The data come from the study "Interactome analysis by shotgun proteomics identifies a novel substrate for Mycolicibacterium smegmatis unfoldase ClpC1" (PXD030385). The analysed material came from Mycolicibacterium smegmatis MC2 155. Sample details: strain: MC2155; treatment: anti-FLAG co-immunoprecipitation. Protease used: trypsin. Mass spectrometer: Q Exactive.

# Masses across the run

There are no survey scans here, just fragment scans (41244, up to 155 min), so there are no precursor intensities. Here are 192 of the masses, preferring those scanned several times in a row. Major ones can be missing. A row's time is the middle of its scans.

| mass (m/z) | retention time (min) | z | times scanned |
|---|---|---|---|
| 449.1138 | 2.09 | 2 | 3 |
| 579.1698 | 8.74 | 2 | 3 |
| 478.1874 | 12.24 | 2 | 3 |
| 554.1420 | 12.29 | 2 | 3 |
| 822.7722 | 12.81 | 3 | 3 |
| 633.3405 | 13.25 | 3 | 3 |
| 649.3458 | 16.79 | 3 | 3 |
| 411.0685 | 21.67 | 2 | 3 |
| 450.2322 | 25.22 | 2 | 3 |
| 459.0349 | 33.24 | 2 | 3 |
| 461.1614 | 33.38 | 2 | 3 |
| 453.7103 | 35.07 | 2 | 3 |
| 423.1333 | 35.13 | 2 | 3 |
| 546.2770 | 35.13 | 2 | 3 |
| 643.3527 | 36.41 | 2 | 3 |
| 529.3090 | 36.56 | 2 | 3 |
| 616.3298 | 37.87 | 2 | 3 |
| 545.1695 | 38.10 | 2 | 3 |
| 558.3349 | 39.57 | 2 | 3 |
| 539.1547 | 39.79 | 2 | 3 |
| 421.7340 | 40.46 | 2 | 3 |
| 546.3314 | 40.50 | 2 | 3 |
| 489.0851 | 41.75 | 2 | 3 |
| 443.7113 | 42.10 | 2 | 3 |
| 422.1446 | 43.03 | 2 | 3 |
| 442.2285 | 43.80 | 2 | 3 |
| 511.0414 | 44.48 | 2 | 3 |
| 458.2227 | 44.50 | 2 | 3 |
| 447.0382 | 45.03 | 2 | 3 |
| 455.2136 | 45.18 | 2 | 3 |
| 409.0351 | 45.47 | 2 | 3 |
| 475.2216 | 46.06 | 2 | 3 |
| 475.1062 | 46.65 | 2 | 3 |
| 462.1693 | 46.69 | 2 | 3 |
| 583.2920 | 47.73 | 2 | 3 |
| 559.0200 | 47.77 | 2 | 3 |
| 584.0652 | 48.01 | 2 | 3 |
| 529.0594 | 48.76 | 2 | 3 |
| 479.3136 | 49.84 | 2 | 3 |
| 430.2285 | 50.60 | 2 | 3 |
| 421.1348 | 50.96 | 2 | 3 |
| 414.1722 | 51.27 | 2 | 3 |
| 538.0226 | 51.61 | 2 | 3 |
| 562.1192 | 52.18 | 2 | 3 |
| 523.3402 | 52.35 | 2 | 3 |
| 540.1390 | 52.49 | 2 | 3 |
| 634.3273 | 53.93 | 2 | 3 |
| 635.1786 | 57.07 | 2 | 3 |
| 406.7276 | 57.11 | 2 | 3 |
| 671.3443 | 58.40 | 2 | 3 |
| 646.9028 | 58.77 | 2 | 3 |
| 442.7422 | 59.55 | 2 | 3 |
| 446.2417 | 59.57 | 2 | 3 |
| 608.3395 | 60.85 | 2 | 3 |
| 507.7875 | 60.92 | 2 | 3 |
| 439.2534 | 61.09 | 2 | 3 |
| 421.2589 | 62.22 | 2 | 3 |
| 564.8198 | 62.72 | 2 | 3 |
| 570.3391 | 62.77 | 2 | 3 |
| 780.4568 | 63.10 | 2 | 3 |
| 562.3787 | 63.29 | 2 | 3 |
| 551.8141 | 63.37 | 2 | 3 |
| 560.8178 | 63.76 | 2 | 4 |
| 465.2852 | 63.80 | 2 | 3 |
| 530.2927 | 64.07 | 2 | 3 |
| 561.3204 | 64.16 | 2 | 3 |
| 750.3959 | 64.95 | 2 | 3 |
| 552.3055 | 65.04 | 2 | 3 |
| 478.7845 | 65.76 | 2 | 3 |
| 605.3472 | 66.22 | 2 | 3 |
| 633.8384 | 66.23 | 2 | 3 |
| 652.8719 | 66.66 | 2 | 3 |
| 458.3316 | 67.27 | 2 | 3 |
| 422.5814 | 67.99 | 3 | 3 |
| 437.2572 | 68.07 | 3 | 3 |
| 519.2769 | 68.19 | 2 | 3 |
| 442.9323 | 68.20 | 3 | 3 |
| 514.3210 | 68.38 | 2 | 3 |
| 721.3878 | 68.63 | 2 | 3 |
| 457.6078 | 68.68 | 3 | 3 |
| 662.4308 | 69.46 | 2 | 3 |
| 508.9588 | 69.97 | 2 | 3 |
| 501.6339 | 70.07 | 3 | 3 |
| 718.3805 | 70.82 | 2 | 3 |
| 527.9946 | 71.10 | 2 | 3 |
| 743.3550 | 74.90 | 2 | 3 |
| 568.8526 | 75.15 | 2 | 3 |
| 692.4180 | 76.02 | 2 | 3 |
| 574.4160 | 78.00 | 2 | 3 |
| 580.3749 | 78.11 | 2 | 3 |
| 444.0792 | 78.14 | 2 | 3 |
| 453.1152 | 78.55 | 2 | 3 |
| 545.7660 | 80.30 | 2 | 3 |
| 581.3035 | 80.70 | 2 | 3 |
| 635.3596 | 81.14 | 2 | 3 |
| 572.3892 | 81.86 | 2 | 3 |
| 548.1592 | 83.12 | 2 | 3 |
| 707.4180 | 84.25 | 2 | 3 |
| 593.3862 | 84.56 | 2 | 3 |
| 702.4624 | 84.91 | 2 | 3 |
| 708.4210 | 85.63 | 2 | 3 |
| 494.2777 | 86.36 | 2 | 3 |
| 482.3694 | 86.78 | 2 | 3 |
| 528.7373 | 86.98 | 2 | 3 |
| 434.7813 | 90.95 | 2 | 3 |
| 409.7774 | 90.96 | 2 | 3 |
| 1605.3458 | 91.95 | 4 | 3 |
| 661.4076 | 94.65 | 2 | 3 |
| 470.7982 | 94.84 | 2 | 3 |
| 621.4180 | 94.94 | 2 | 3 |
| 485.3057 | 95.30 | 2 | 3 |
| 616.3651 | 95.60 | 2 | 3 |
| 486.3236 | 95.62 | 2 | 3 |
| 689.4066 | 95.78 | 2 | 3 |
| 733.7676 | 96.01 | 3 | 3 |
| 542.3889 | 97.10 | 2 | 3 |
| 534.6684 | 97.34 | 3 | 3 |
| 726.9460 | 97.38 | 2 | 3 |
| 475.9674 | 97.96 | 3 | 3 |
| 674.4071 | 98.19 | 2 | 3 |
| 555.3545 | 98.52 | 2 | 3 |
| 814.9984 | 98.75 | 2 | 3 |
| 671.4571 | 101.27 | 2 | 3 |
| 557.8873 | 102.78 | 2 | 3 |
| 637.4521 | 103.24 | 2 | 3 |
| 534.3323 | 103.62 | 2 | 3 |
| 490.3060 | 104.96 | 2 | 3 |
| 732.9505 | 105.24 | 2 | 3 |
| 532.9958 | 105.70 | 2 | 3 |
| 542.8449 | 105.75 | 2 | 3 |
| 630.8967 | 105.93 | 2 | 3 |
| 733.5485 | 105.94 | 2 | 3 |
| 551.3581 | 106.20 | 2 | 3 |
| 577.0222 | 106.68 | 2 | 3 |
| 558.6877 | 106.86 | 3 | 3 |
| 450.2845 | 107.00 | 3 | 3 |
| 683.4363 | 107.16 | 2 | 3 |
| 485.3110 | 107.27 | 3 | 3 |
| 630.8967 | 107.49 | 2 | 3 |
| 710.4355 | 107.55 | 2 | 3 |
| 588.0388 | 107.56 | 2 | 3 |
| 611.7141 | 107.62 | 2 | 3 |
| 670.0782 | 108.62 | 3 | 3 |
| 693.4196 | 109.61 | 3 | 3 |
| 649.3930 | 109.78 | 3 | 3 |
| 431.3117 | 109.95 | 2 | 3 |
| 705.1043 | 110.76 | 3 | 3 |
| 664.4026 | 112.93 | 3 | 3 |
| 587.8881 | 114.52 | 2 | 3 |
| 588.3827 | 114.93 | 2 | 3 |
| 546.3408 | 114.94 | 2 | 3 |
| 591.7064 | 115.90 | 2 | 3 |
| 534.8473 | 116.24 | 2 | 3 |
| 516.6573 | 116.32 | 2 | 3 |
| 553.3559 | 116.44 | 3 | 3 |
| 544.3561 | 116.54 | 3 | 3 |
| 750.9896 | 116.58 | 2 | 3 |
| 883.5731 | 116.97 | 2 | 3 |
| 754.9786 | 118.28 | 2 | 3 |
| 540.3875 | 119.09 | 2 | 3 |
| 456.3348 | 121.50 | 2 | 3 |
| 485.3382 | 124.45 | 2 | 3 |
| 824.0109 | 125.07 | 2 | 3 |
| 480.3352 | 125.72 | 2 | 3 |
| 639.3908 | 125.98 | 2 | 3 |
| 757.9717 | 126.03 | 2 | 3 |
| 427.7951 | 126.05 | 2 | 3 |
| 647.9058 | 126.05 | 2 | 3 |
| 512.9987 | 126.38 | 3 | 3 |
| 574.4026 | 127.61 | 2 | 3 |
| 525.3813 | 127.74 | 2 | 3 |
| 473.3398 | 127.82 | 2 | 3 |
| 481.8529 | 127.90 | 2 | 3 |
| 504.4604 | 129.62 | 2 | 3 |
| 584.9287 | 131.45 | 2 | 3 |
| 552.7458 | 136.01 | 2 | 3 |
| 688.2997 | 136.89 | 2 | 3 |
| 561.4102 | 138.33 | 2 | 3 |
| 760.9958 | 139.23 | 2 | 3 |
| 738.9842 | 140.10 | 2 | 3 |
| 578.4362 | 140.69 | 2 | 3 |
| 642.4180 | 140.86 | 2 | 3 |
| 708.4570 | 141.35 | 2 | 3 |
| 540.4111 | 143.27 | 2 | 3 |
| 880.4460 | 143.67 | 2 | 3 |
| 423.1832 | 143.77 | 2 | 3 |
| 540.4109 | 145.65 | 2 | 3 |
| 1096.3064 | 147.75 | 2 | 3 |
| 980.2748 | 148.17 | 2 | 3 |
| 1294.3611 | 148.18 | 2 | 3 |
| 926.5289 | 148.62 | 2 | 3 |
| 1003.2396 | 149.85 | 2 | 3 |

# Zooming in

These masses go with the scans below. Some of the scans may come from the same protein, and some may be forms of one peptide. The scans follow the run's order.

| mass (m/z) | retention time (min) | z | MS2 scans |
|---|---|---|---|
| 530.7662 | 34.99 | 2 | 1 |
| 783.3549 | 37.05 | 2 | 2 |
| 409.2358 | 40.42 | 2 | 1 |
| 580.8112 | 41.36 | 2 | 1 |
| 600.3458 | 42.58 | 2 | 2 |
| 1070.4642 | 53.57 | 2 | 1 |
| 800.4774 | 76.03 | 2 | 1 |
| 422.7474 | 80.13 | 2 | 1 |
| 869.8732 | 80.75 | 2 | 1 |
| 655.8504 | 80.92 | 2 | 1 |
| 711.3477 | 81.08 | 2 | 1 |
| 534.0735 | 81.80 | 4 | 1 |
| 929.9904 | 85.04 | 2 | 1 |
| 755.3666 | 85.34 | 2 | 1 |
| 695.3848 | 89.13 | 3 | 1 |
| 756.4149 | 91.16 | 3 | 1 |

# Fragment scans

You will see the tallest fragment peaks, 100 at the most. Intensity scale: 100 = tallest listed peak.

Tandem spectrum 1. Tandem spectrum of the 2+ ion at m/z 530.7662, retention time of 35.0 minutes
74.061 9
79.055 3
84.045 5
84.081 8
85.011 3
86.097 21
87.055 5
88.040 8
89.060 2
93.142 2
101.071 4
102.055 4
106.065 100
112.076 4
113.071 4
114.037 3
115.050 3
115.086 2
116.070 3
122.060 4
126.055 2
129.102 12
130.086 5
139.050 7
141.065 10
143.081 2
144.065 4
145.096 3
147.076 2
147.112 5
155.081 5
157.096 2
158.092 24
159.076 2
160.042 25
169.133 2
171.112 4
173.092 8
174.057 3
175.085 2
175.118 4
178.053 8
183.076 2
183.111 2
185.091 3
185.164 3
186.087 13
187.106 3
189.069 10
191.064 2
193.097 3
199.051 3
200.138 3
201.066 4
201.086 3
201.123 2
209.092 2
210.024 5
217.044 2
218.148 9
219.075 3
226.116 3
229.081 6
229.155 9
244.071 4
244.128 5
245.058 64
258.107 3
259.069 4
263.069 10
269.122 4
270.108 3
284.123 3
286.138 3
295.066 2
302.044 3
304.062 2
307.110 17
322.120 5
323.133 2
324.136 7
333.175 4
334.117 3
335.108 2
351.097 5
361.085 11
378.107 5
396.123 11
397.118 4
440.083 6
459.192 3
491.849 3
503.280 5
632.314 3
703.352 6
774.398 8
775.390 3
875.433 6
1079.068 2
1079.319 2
Ranking:
#1 NATAAEGLDAK (99%)
From: Putative oxidoreductase SadH (MSMEI_4926, I7FJ79)
Annotated peaks: y1 (147.112), y2 (218.148), y3 (333.175), y5 (503.280), y6 (632.314), y7 (703.352), y8 (774.398), y9 (875.433), b2 (186.087), y1-H2O (129.102), y1-NH3 (130.086), y2-H2O (200.138), y2-NH3 (201.123), b3-H2O (269.122), b3-NH3 (270.108), a1 (87.055), a2 (158.092), immonium T (74.061), immonium E-H2O (84.045), immonium K-NH3 (84.081), immonium L/I (86.097), immonium D (88.040), immonium E (102.055)

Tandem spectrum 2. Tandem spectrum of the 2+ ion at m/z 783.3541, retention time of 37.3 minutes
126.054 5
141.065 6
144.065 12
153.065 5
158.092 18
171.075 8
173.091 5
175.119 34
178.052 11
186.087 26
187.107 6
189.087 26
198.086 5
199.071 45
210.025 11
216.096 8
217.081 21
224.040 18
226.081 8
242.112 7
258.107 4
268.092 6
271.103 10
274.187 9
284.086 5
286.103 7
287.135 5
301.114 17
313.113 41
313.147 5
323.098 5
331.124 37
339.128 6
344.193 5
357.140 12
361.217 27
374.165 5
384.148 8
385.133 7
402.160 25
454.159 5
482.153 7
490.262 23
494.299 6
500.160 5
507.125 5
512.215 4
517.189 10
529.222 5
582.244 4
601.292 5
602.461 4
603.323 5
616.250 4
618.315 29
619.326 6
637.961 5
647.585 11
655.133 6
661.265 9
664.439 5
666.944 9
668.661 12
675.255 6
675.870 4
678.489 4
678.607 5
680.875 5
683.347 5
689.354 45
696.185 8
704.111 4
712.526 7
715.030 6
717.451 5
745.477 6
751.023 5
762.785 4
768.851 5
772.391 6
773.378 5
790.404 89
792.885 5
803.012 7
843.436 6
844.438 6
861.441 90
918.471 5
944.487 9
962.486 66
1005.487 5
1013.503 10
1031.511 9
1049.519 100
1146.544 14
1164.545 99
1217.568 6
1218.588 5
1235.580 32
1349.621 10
Ranking:
#1 DTNADSTATAQESVR (99%)
From: PhoH-like protein (MSMEG_4497, A0R0T1)
Annotated peaks: y1 (175.119), y2 (274.187), y3 (361.217), y4 (490.262), y5 (618.315), y6 (689.354), y7 (790.404), y8 (861.441), y9 (962.486), y10 (1049.519), y11 (1164.545), y12 (1235.580), y13 (1349.621), b2 (217.081), b3 (331.124), b4 (402.160), b5 (517.189), y1-NH3 (158.092), y3-NH3 (344.193), y5-NH3 (601.292), y7-H2O (772.391), y7-NH3 (773.378), y8-H2O (843.436), y9-H2O (944.487), y10-H2O (1031.511), y11-H2O (1146.544), y12-H2O (1217.568), b2-H2O (199.071), b3-H2O (313.113), b4-H2O (384.148), b4-NH3 (385.133), b5-NH3 (500.160), a2 (189.087), a4 (374.165), int TA (173.091), int NA (186.087), int SV (187.107), int TN-H2O (198.086), int TN (216.096), int QE (258.107), int TNA (287.135), int NAD (301.114), y8-H2O isotope (844.438)

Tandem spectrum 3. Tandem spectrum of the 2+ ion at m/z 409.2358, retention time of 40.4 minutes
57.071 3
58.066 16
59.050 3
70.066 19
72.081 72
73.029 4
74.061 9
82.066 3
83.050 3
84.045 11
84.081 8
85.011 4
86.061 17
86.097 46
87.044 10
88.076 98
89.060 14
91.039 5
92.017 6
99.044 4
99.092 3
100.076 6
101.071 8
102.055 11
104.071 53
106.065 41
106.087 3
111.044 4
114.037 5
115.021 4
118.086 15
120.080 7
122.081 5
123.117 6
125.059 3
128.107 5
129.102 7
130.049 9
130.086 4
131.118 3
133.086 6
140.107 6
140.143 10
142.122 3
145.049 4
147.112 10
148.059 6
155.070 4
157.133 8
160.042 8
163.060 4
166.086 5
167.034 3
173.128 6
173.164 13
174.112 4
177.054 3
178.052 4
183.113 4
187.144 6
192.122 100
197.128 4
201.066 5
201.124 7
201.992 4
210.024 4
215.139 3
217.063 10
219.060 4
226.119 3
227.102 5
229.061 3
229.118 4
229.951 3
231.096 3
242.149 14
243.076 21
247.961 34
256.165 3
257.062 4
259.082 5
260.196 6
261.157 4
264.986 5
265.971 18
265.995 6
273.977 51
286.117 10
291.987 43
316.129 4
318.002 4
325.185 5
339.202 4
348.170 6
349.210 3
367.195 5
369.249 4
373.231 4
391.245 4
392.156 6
Ranking:
#1 LTDVELK (70%)
From: TROVE domain protein (MSMEI_1162, I7FFJ8), if the peptide is right
Annotated peaks: y1 (147.112), y2 (260.196), b2 (215.139), y1-H2O (129.102), y1-NH3 (130.086), b2-H2O (197.128), a2 (187.144), immonium V (72.081), immonium T (74.061), immonium E-H2O (84.045), immonium K-NH3 (84.081), immonium L/I (86.097), immonium E (102.055)

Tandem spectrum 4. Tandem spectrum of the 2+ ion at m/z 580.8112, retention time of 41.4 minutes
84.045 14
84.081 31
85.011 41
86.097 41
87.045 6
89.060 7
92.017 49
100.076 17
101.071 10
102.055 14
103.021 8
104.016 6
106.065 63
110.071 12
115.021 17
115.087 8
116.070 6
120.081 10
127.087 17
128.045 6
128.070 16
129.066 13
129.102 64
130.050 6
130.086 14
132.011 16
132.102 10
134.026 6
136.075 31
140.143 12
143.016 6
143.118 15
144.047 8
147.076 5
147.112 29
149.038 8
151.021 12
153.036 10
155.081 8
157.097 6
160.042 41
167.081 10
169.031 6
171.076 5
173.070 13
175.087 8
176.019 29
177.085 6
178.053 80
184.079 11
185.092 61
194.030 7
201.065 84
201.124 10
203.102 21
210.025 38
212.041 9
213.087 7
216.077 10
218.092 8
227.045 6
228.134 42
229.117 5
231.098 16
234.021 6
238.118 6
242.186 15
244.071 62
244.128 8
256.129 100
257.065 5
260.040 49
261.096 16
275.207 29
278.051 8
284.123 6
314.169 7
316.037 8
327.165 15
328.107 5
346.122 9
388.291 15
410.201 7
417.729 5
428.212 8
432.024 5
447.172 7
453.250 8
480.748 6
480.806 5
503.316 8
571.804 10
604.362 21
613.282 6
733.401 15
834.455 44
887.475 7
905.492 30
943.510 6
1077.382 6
Ranking:
#1 [+27.9949]-VGAATETDLKK (85%)
From: Chaperonin GroEL 1 (groEL1, A0QSS4)
Annotated peaks: y1 (147.112), y2 (275.207), y3 (388.291), y4 (503.316), y5 (604.362), y6 (733.401), y7 (834.455), y7++ (417.729), y8 (905.492), y8++ (453.250), b1 (128.070), b2 (185.092), b3 (256.129), b4 (327.165), b5 (428.212), y1-H2O (129.102), y1-NH3 (130.086), y8-H2O (887.475), b2-H2O (167.081), b3-H2O (238.118), b5-H2O (410.201), a1 (100.076), a2 (157.097), a3 (228.134), prec-H2O++ (571.804), int AAT (244.128), int ETD (346.122), int TETD (447.172), immonium E-H2O (84.045), immonium K-NH3 (84.081), immonium L/I (86.097), immonium E (102.055)

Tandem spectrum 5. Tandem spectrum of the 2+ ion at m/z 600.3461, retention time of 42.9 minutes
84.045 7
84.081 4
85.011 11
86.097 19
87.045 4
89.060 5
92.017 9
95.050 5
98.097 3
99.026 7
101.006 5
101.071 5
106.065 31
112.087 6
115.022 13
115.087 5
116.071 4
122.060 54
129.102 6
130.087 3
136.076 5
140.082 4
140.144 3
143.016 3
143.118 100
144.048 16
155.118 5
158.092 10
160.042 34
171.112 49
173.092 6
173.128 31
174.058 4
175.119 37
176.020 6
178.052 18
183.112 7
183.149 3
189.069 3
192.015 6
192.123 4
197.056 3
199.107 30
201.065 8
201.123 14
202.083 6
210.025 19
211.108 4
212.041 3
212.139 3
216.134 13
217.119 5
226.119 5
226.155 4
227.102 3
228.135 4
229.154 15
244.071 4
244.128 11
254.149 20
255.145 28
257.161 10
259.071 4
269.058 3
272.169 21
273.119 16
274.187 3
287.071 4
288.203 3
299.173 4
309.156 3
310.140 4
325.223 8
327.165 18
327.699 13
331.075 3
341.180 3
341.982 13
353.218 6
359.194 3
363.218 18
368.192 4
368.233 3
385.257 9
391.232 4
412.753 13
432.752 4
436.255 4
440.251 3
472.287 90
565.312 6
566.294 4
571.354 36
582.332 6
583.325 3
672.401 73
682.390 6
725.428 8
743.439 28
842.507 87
Ranking:
#1 NSRVATVSLPR (99%)
From: Trypsin (P00761, Sus scrofa), a common contaminant
Annotated peaks: y1 (175.119), y2 (272.169), y3 (385.257), y4 (472.287), y5 (571.354), y6 (672.401), y7 (743.439), y8 (842.507), b2 (202.083), y1-NH3 (158.092), y2-NH3 (255.145), y3-NH3 (368.233), y6-H2O++ (327.699), y7-H2O (725.428), y7-H2O++ (363.218), y8-H2O++ (412.753), int ATVS (359.194), immonium L/I (86.097), immonium R-NH3 (112.087)

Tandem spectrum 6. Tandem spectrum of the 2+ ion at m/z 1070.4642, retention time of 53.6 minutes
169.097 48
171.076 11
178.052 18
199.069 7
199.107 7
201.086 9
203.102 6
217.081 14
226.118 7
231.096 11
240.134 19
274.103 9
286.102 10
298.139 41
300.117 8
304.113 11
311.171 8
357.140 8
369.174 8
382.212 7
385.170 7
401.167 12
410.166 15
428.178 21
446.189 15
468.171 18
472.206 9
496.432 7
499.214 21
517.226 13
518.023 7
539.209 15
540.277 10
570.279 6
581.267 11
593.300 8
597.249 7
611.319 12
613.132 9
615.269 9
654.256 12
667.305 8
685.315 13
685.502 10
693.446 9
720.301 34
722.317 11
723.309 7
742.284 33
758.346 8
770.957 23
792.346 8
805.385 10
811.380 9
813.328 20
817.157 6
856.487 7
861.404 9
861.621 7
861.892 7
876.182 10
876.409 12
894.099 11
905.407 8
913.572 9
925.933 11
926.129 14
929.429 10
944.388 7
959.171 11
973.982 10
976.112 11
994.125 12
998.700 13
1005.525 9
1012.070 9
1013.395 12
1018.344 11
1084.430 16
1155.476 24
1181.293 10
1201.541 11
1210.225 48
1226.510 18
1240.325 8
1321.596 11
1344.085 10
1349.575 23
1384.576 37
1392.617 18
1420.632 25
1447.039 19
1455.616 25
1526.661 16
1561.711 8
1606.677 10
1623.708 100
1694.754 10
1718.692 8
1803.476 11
Ranking:
#1 AATSDAPAAGTAAAAEAPAESTES with a sodium ion in place of a proton (+21.982 Da) (unlocalised) (40%)
From: Small ribosomal subunit protein uS3 (rpsC, A0QSD7), if the peptide is right
Annotated peaks: y7 (720.301), y10 (1013.395), y11 (1084.430), y12 (1155.476), y13 (1226.510), y15 (1384.576), y16 (1455.616), y17 (1526.661), y18 (1623.708), y19 (1694.754), b5 (446.189), b6 (517.226), b8 (685.315), b16 (1349.575), b17 (1420.632), y2-H2O (217.081), b3-H2O (226.118), b5-H2O (428.178), b6-H2O (499.214), b8-H2O (667.305), a16 (1321.596), int APA (240.134), int SDA (274.103), int TSD-H2O (286.102), int PAE (298.139), int TSD (304.113), int APAA (311.171), int APAE (369.174), int PAES (385.170)

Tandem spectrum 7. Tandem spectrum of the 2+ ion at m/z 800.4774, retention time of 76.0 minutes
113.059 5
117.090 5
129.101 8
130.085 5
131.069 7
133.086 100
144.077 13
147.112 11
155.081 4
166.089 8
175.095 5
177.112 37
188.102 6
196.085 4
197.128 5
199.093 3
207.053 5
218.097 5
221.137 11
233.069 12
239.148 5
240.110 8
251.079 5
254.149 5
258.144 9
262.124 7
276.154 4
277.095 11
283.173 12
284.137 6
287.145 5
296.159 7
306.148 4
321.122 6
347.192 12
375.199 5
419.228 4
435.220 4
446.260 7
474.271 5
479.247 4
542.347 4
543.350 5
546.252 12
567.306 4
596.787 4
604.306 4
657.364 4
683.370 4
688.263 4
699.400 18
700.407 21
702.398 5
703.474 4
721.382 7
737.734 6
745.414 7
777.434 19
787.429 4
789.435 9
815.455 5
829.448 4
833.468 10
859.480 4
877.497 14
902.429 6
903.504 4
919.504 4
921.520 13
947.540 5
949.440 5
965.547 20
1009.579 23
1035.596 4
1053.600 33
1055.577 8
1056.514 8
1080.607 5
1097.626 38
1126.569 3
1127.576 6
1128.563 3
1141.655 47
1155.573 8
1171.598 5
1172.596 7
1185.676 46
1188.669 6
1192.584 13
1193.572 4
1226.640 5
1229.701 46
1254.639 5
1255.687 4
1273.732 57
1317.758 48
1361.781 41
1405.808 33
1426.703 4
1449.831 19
Ranking: unassigned

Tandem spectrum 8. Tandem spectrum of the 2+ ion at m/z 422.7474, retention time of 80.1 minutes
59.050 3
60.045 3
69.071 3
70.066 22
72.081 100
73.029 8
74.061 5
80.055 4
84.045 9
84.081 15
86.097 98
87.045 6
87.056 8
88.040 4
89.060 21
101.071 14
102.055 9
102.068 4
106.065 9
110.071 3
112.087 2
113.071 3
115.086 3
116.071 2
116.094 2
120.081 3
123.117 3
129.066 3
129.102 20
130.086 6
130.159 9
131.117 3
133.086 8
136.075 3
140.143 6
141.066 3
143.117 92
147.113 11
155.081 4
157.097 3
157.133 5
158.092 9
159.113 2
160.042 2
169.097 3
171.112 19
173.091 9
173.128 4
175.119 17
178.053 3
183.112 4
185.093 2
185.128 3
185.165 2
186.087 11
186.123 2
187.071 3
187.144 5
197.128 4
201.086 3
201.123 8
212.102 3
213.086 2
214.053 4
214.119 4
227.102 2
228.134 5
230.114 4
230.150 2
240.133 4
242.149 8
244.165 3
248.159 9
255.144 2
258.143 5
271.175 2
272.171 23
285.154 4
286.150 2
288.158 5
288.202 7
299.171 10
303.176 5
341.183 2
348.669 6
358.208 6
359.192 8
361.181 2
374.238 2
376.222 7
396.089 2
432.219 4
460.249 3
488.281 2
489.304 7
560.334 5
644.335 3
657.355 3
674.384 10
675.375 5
Ranking:
#1 AVNALQTK (99%)
From: PhoH-like protein (MSMEG_4497, A0R0T1)
Annotated peaks: y1 (147.113), y2 (248.159), y3 (376.222), y4 (489.304), y5 (560.334), y6 (674.384), b2 (171.112), b3 (285.154), y1-H2O (129.102), y1-NH3 (130.086), y2-H2O (230.150), y3-H2O (358.208), y3-NH3 (359.192), y6-NH3 (657.355), a2 (143.117), int AL-CO (157.133), int NA-CO (158.092), int AL (185.128), int NA (186.087), int VN-CO (186.123), int QT-H2O (212.102), int VN (214.119), int QT (230.114), int LQ (242.149), int NAL (299.171), immonium V (72.081), immonium T (74.061), immonium Q-NH3 (84.045), immonium K-NH3 (84.081), immonium L/I (86.097), immonium N (87.056), immonium Q (101.071)

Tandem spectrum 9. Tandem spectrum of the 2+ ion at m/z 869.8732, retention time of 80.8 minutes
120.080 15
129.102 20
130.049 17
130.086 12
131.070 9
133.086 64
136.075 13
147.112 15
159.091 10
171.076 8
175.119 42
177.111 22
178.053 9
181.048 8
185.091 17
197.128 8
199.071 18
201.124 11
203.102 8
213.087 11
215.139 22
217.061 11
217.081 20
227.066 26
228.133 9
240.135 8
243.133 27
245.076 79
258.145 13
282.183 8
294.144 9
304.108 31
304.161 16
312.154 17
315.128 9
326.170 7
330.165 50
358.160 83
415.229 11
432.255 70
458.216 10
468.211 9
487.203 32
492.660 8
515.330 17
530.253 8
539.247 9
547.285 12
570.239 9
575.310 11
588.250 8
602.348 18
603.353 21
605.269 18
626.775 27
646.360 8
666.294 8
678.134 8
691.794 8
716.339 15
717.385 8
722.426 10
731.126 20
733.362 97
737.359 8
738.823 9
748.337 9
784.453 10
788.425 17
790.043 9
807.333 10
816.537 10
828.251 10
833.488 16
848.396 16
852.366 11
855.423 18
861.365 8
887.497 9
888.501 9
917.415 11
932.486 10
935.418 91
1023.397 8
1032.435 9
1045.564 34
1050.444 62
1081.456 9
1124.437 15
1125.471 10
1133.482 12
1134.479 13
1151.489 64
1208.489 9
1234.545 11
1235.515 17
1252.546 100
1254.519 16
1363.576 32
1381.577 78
Ranking:
#1 [+27.9949]-SEIETTDSDWDREK (90%)
From: Chaperonin GroEL 1 (groEL1, A0QSS4)
Annotated peaks: y1 (147.112), y3 (432.255), y4 (547.285), y5 (733.362), y6 (848.396), y7 (935.418), y7++ (468.211), y8 (1050.444), y9 (1151.489), y10 (1252.546), y10++ (626.775), y11 (1381.577), b2 (245.076), b3 (358.160), b4 (487.203), b5 (588.250), y1-H2O (129.102), y1-NH3 (130.086), y2-H2O (258.145), y3-NH3 (415.229), y4-NH3 (530.253), y5-NH3 (716.339), y7-H2O (917.415), y8-H2O (1032.435), y9-H2O (1133.482), y9-NH3 (1134.479), y10-H2O (1234.545), y10-NH3 (1235.515), y11-H2O (1363.576), y12-H2O++ (738.823), b2-H2O (227.066), b5-H2O (570.239), a2 (217.081), a3 (330.165), prec-NH3++ (861.365), int TT-H2O (185.091), int TT (203.102), int EI-CO (215.139), int EI (243.133), int WDR (458.216), immonium W (159.091)

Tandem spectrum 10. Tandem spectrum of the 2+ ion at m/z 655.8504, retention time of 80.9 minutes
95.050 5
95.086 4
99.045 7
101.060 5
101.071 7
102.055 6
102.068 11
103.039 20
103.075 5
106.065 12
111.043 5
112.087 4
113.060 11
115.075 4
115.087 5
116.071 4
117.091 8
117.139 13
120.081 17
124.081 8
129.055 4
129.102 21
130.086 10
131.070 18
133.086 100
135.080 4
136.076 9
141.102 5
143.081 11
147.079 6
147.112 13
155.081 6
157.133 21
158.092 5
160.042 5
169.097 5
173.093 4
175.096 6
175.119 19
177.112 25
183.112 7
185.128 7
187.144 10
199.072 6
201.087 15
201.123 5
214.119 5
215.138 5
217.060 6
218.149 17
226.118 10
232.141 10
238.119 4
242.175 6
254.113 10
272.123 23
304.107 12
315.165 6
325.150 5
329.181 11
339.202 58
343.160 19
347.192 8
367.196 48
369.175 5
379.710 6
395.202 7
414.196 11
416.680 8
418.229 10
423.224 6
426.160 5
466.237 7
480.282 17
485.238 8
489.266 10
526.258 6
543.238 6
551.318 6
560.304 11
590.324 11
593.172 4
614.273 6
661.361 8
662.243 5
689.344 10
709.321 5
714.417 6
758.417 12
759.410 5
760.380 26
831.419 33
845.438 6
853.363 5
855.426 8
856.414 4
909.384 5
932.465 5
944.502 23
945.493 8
Ranking:
#1 [-17.0265]-QAAILAAEAAAEAK (99%)
From: Spfh domain/band 7 family protein, putative (MSMEG_1517, A0QSL1)
Annotated peaks: y1 (147.112), y2 (218.149), y3 (347.192), y4 (418.229), y5 (489.266), y6 (560.304), y7 (689.344), y8 (760.380), y9 (831.419), y10 (944.502), b3 (254.113), b4 (367.196), b5 (480.282), b6 (551.318), y1-H2O (129.102), y1-NH3 (130.086), y2-NH3 (201.123), y3-H2O (329.181), a2 (155.081), a3 (226.118), a4 (339.202), int AAA (214.119), int AAE (272.123), int AAEA (343.160), immonium Q (101.071), immonium E (102.055)

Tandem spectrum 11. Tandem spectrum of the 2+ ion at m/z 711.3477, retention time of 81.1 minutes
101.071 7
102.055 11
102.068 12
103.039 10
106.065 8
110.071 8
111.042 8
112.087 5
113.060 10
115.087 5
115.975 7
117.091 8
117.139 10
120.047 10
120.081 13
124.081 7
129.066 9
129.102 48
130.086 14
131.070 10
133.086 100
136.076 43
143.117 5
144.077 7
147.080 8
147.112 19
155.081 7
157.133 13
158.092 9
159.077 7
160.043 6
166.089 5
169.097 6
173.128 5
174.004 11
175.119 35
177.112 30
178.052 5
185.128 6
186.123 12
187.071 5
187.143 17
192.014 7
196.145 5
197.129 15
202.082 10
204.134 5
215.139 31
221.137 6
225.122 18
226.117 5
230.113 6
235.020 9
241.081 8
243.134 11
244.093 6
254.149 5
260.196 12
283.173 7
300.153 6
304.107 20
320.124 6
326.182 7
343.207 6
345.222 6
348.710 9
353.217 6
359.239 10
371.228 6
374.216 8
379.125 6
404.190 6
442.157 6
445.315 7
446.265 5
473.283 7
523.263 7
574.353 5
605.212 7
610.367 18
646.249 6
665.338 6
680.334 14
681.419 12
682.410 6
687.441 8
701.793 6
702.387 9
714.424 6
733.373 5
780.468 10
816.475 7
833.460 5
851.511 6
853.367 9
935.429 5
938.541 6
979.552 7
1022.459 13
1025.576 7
Ranking:
#1 ELGVSSDASADEIK as its M+1 isotope (90%)
From: Chaperone protein DnaJ (dnaJ, A0QQD0)
Annotated peaks: y1 (147.112), y2 (260.196), y7 (733.373), y9 (935.429), y10 (1022.459), b2 (243.134), b3 (300.153), y1-H2O (129.102), y1-NH3 (130.086), y3-H2O (371.228), b2-H2O (225.122), a1 (102.055), a2 (215.139)

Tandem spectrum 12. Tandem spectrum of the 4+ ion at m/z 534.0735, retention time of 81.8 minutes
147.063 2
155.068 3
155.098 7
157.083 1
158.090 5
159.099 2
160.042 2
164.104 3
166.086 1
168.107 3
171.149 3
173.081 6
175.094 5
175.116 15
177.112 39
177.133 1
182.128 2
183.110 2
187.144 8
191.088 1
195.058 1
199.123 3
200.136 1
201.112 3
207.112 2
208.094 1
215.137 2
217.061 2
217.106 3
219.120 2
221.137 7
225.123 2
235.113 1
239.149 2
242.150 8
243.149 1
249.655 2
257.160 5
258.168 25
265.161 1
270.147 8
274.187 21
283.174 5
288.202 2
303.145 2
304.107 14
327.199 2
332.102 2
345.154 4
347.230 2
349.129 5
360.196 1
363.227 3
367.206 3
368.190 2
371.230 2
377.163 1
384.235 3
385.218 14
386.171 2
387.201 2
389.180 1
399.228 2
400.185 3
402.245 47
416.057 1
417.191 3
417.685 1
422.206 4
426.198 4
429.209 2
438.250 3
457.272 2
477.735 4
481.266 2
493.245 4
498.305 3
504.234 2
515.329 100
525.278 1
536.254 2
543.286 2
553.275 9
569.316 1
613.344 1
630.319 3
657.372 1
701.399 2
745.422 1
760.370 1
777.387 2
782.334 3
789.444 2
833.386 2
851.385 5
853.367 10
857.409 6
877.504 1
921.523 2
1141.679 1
Ranking: no peptide assigned

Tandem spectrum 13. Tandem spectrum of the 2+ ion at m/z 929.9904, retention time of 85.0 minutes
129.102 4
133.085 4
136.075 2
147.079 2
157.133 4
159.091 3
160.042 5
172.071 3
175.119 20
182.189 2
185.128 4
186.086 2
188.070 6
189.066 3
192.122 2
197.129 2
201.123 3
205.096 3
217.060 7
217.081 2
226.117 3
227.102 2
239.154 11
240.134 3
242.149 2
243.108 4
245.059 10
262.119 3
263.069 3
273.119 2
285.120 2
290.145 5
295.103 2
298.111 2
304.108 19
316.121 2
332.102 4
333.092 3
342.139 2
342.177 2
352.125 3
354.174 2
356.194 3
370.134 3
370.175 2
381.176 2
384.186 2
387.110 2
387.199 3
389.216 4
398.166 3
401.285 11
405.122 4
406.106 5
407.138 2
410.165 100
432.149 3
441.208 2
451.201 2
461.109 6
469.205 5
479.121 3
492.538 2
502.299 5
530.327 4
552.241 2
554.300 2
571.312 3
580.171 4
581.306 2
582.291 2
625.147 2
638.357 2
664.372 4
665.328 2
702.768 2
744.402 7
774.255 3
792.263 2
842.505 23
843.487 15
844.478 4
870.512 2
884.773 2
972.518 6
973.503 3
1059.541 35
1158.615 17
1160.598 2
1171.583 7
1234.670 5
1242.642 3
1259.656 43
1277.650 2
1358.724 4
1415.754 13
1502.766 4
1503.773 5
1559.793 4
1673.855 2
Ranking:
#1 IANGSGVTVSEVNQLVDR as its M+1 isotope (99%)
From: Signal recognition particle protein (ffh, A0QV32)
Annotated peaks: y1 (175.119), y2 (290.145), y3 (389.216), y4 (502.299), y6 (744.402), y8 (972.518), y9 (1059.541), y10 (1158.615), y11 (1259.656), y12 (1358.724), y13 (1415.754), y14 (1502.766), y15 (1559.793), y16 (1673.855), b2 (185.128), b4 (356.194), y2-NH3 (273.119), y11-NH3 (1242.642), b7-H2O (581.306), b7-NH3 (582.291), a2 (157.133), int ANG (243.108), int VNQ (342.177), y14 isotope (1503.773)

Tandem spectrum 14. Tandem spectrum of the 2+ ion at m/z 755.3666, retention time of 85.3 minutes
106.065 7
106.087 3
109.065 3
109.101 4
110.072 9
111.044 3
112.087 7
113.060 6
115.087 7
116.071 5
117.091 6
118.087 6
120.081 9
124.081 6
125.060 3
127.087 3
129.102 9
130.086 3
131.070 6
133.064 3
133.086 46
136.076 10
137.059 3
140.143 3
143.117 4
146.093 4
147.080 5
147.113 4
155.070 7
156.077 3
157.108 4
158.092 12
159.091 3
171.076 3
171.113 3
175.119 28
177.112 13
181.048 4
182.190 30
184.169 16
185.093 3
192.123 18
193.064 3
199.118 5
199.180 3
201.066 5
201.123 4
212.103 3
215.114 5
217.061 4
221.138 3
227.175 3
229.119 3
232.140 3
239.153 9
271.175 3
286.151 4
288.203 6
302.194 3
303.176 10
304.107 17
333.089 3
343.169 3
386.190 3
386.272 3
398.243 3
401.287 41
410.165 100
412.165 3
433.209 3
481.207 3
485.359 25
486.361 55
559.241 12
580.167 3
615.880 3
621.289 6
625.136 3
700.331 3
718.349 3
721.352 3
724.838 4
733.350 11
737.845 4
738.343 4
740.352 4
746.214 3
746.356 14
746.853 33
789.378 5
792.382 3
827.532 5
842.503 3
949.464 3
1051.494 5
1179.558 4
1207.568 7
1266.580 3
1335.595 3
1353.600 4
Ranking:
#1 RSGSAGTTATSTEAGR (99%)
From: Small ribosomal subunit protein uS3 (rpsC, A0QSD7)
Annotated peaks: y1 (175.119), y2 (232.140), y3 (303.176), y7 (721.352), y8 (792.382), y11 (1051.494), y14 (1266.580), y15 (1353.600), b8 (718.349), b9 (789.378), b13 (1207.568), b15 (1335.595), y1-H2O (157.108), y1-NH3 (158.092), y2-NH3 (215.114), y3-NH3 (286.151), b8-H2O (700.331), b9-H2O++ (386.190), a13 (1179.558), prec-H2O++ (746.356), prec-NH3++ (746.853), immonium R-NH3 (112.087)

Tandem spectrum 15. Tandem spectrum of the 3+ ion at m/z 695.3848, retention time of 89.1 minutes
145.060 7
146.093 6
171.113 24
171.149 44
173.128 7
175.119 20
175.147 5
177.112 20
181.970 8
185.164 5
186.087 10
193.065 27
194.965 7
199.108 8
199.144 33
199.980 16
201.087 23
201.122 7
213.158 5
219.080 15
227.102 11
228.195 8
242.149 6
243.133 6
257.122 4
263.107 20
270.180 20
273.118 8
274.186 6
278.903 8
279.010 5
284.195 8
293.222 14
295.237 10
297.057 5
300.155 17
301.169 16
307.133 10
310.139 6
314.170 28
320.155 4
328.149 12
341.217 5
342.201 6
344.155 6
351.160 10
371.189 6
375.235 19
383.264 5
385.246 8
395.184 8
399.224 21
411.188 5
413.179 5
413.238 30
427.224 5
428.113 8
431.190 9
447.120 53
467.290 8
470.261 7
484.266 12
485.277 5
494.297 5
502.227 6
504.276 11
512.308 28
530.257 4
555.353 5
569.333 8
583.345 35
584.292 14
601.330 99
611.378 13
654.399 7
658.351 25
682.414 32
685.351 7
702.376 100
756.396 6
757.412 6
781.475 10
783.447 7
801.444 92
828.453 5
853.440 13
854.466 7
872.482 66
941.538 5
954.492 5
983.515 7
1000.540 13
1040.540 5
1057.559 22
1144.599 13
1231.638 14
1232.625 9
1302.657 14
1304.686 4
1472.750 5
Ranking:
#1 VVAELVAVASSGQAVTPETVR as its M+1 isotope (99%)
From: PhoH-like protein (MSMEG_4497, A0R0T1)
Annotated peaks: y1 (175.119), y2 (274.186), y3 (375.235), y4 (504.276), y5 (601.330), y5++ (301.169), y6 (702.376), y7 (801.444), y8 (872.482), y9 (1000.540), y10 (1057.559), y11 (1144.599), y12 (1231.638), y13 (1302.657), y15 (1472.750), b2 (199.144), b3 (270.180), b4 (399.224), b5 (512.308), b6 (611.378), b7 (682.414), b8 (781.475), y6-NH3 (685.351), y8-H2O (854.466), y9-NH3 (983.515), y10-NH3 (1040.540), b5-H2O (494.297), a2 (171.149), int SG (145.060), int VA (171.113), int VT-CO (173.128), int LV-CO (185.164), int GQ (186.087), int TP (199.108), int AE (201.087), int VT (201.122), int LV (213.158), int PE (227.102), int AVA (242.149), int EL (243.133), int GQA (257.122), int SGQ (273.118), int LVA (284.195), int VAE (300.155), int TPE-H2O (310.139), int AEL (314.170), int TPE (328.149), int VAVA (341.217), int ELV (342.201), int SGQA (344.155), int LVAV (383.264), int VAEL (413.238)

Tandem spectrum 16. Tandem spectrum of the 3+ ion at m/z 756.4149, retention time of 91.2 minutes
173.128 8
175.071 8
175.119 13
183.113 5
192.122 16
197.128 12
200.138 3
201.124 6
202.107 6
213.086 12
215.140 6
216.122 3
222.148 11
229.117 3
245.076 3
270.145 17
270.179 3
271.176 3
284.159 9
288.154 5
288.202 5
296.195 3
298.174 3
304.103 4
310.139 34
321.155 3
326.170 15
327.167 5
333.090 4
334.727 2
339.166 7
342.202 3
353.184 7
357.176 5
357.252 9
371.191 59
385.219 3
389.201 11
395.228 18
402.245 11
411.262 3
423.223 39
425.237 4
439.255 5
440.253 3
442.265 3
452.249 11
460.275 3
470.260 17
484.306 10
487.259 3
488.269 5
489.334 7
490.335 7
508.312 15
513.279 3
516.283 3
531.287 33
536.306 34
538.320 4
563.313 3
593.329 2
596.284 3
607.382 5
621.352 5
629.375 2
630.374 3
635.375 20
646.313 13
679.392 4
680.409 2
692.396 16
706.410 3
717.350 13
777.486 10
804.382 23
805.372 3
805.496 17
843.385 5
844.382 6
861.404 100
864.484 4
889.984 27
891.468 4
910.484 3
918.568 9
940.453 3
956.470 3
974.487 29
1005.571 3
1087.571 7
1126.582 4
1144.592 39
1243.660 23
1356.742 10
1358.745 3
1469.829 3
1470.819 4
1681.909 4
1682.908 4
Ranking:
#1 SSITVPPDIIVGLLGSADENLR as its M+1 isotope (99%)
From: PhoH-like protein (MSMEG_4497, A0R0T1)
Annotated peaks: y1 (175.119), y2 (288.202), y3 (402.245), y4 (531.287), y5 (646.313), y6 (717.350), y7 (804.382), y8 (861.404), y9 (974.487), y10 (1087.571), y11 (1144.592), y12 (1243.660), y13 (1356.742), y14 (1469.829), y16 (1681.909), y17++ (889.984), b2 (175.071), b3 (288.154), b4 (389.201), b5 (488.269), b9 (910.484), y2-NH3 (271.176), y3-NH3 (385.219), y4-H2O (513.279), y8-H2O (843.385), y8-NH3 (844.382), y9-H2O (956.470), y11-H2O (1126.582), b3-H2O (270.145), b4-H2O (371.191), b5-H2O (470.260), a5 (460.275), int SI-CO (173.128), int SI-H2O (183.113), int VP (197.128), int SI (201.124), int PD (213.086), int IT (215.140), int DI (229.117), int DE (245.076), int IVG (270.179), int TVP (298.174), int PPD (310.139), int PDI (326.170), int ENL-H2O (339.166), int DII (342.202), int ENL (357.176), int TVPP (395.228), int ITVP (411.262), int PPDI (423.223), int PDII (439.255), int PPDII (536.306), int PDIIV (538.320), int PPDIIV (635.375), y16 isotope (1682.908)

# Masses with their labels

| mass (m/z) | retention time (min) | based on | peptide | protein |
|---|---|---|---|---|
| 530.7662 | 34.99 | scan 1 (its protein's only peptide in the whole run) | NATAAEGLDAK | Putative oxidoreductase SadH (I7FJ79) (rests on one peptide) |
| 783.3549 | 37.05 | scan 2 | DTNADSTATAQESVR | PhoH-like protein (A0R0T1) |
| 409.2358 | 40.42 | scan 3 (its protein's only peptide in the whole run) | LTDVELK (uncertain) | TROVE domain protein (I7FFJ8), if the peptide is right (rests on one peptide) |
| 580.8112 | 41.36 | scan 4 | [+27.9949]-VGAATETDLKK | groEL1 |
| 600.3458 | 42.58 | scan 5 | NSRVATVSLPR | Trypsin (P00761) of Sus scrofa, a contaminant |
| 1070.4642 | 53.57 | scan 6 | AATSDAPAAGTAAAAEAPAESTES and a sodium ion in place of a proton (+21.982 Da), position not fixed by the fragments (only a guess) | rpsC, if the peptide is right |
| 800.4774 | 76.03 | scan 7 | unlabelled | - |
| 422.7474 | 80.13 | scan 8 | AVNALQTK | PhoH-like protein (A0R0T1) |
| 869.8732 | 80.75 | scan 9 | [+27.9949]-SEIETTDSDWDREK | groEL1 |
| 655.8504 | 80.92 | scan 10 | [-17.0265]-QAAILAAEAAAEAK | Spfh domain/band 7 family protein, putative (A0QSL1) |
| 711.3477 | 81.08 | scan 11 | ELGVSSDASADEIK as its M+1 isotope | dnaJ |
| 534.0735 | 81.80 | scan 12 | unlabelled | - |
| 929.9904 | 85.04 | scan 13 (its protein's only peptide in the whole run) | IANGSGVTVSEVNQLVDR as its M+1 isotope | ffh (rests on one peptide) |
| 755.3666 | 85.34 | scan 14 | RSGSAGTTATSTEAGR | rpsC |
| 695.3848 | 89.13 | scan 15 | VVAELVAVASSGQAVTPETVR as its M+1 isotope | PhoH-like protein (A0R0T1) |
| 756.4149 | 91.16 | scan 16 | SSITVPPDIIVGLLGSADENLR as its M+1 isotope | PhoH-like protein (A0R0T1) |

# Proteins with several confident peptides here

- Scans 2, 8, 15 and 16: 4 peptides of PhoH-like protein (MSMEG_4497, A0R0T1). These scans cover residues 5-41, 73-93 and 161-168 of its 348 residues.
- Scans 4 and 9: 2 peptides of Chaperonin GroEL 1 (groEL1, A0QSS4). These scans cover residues 349-362 and 379-389 of its 540 residues.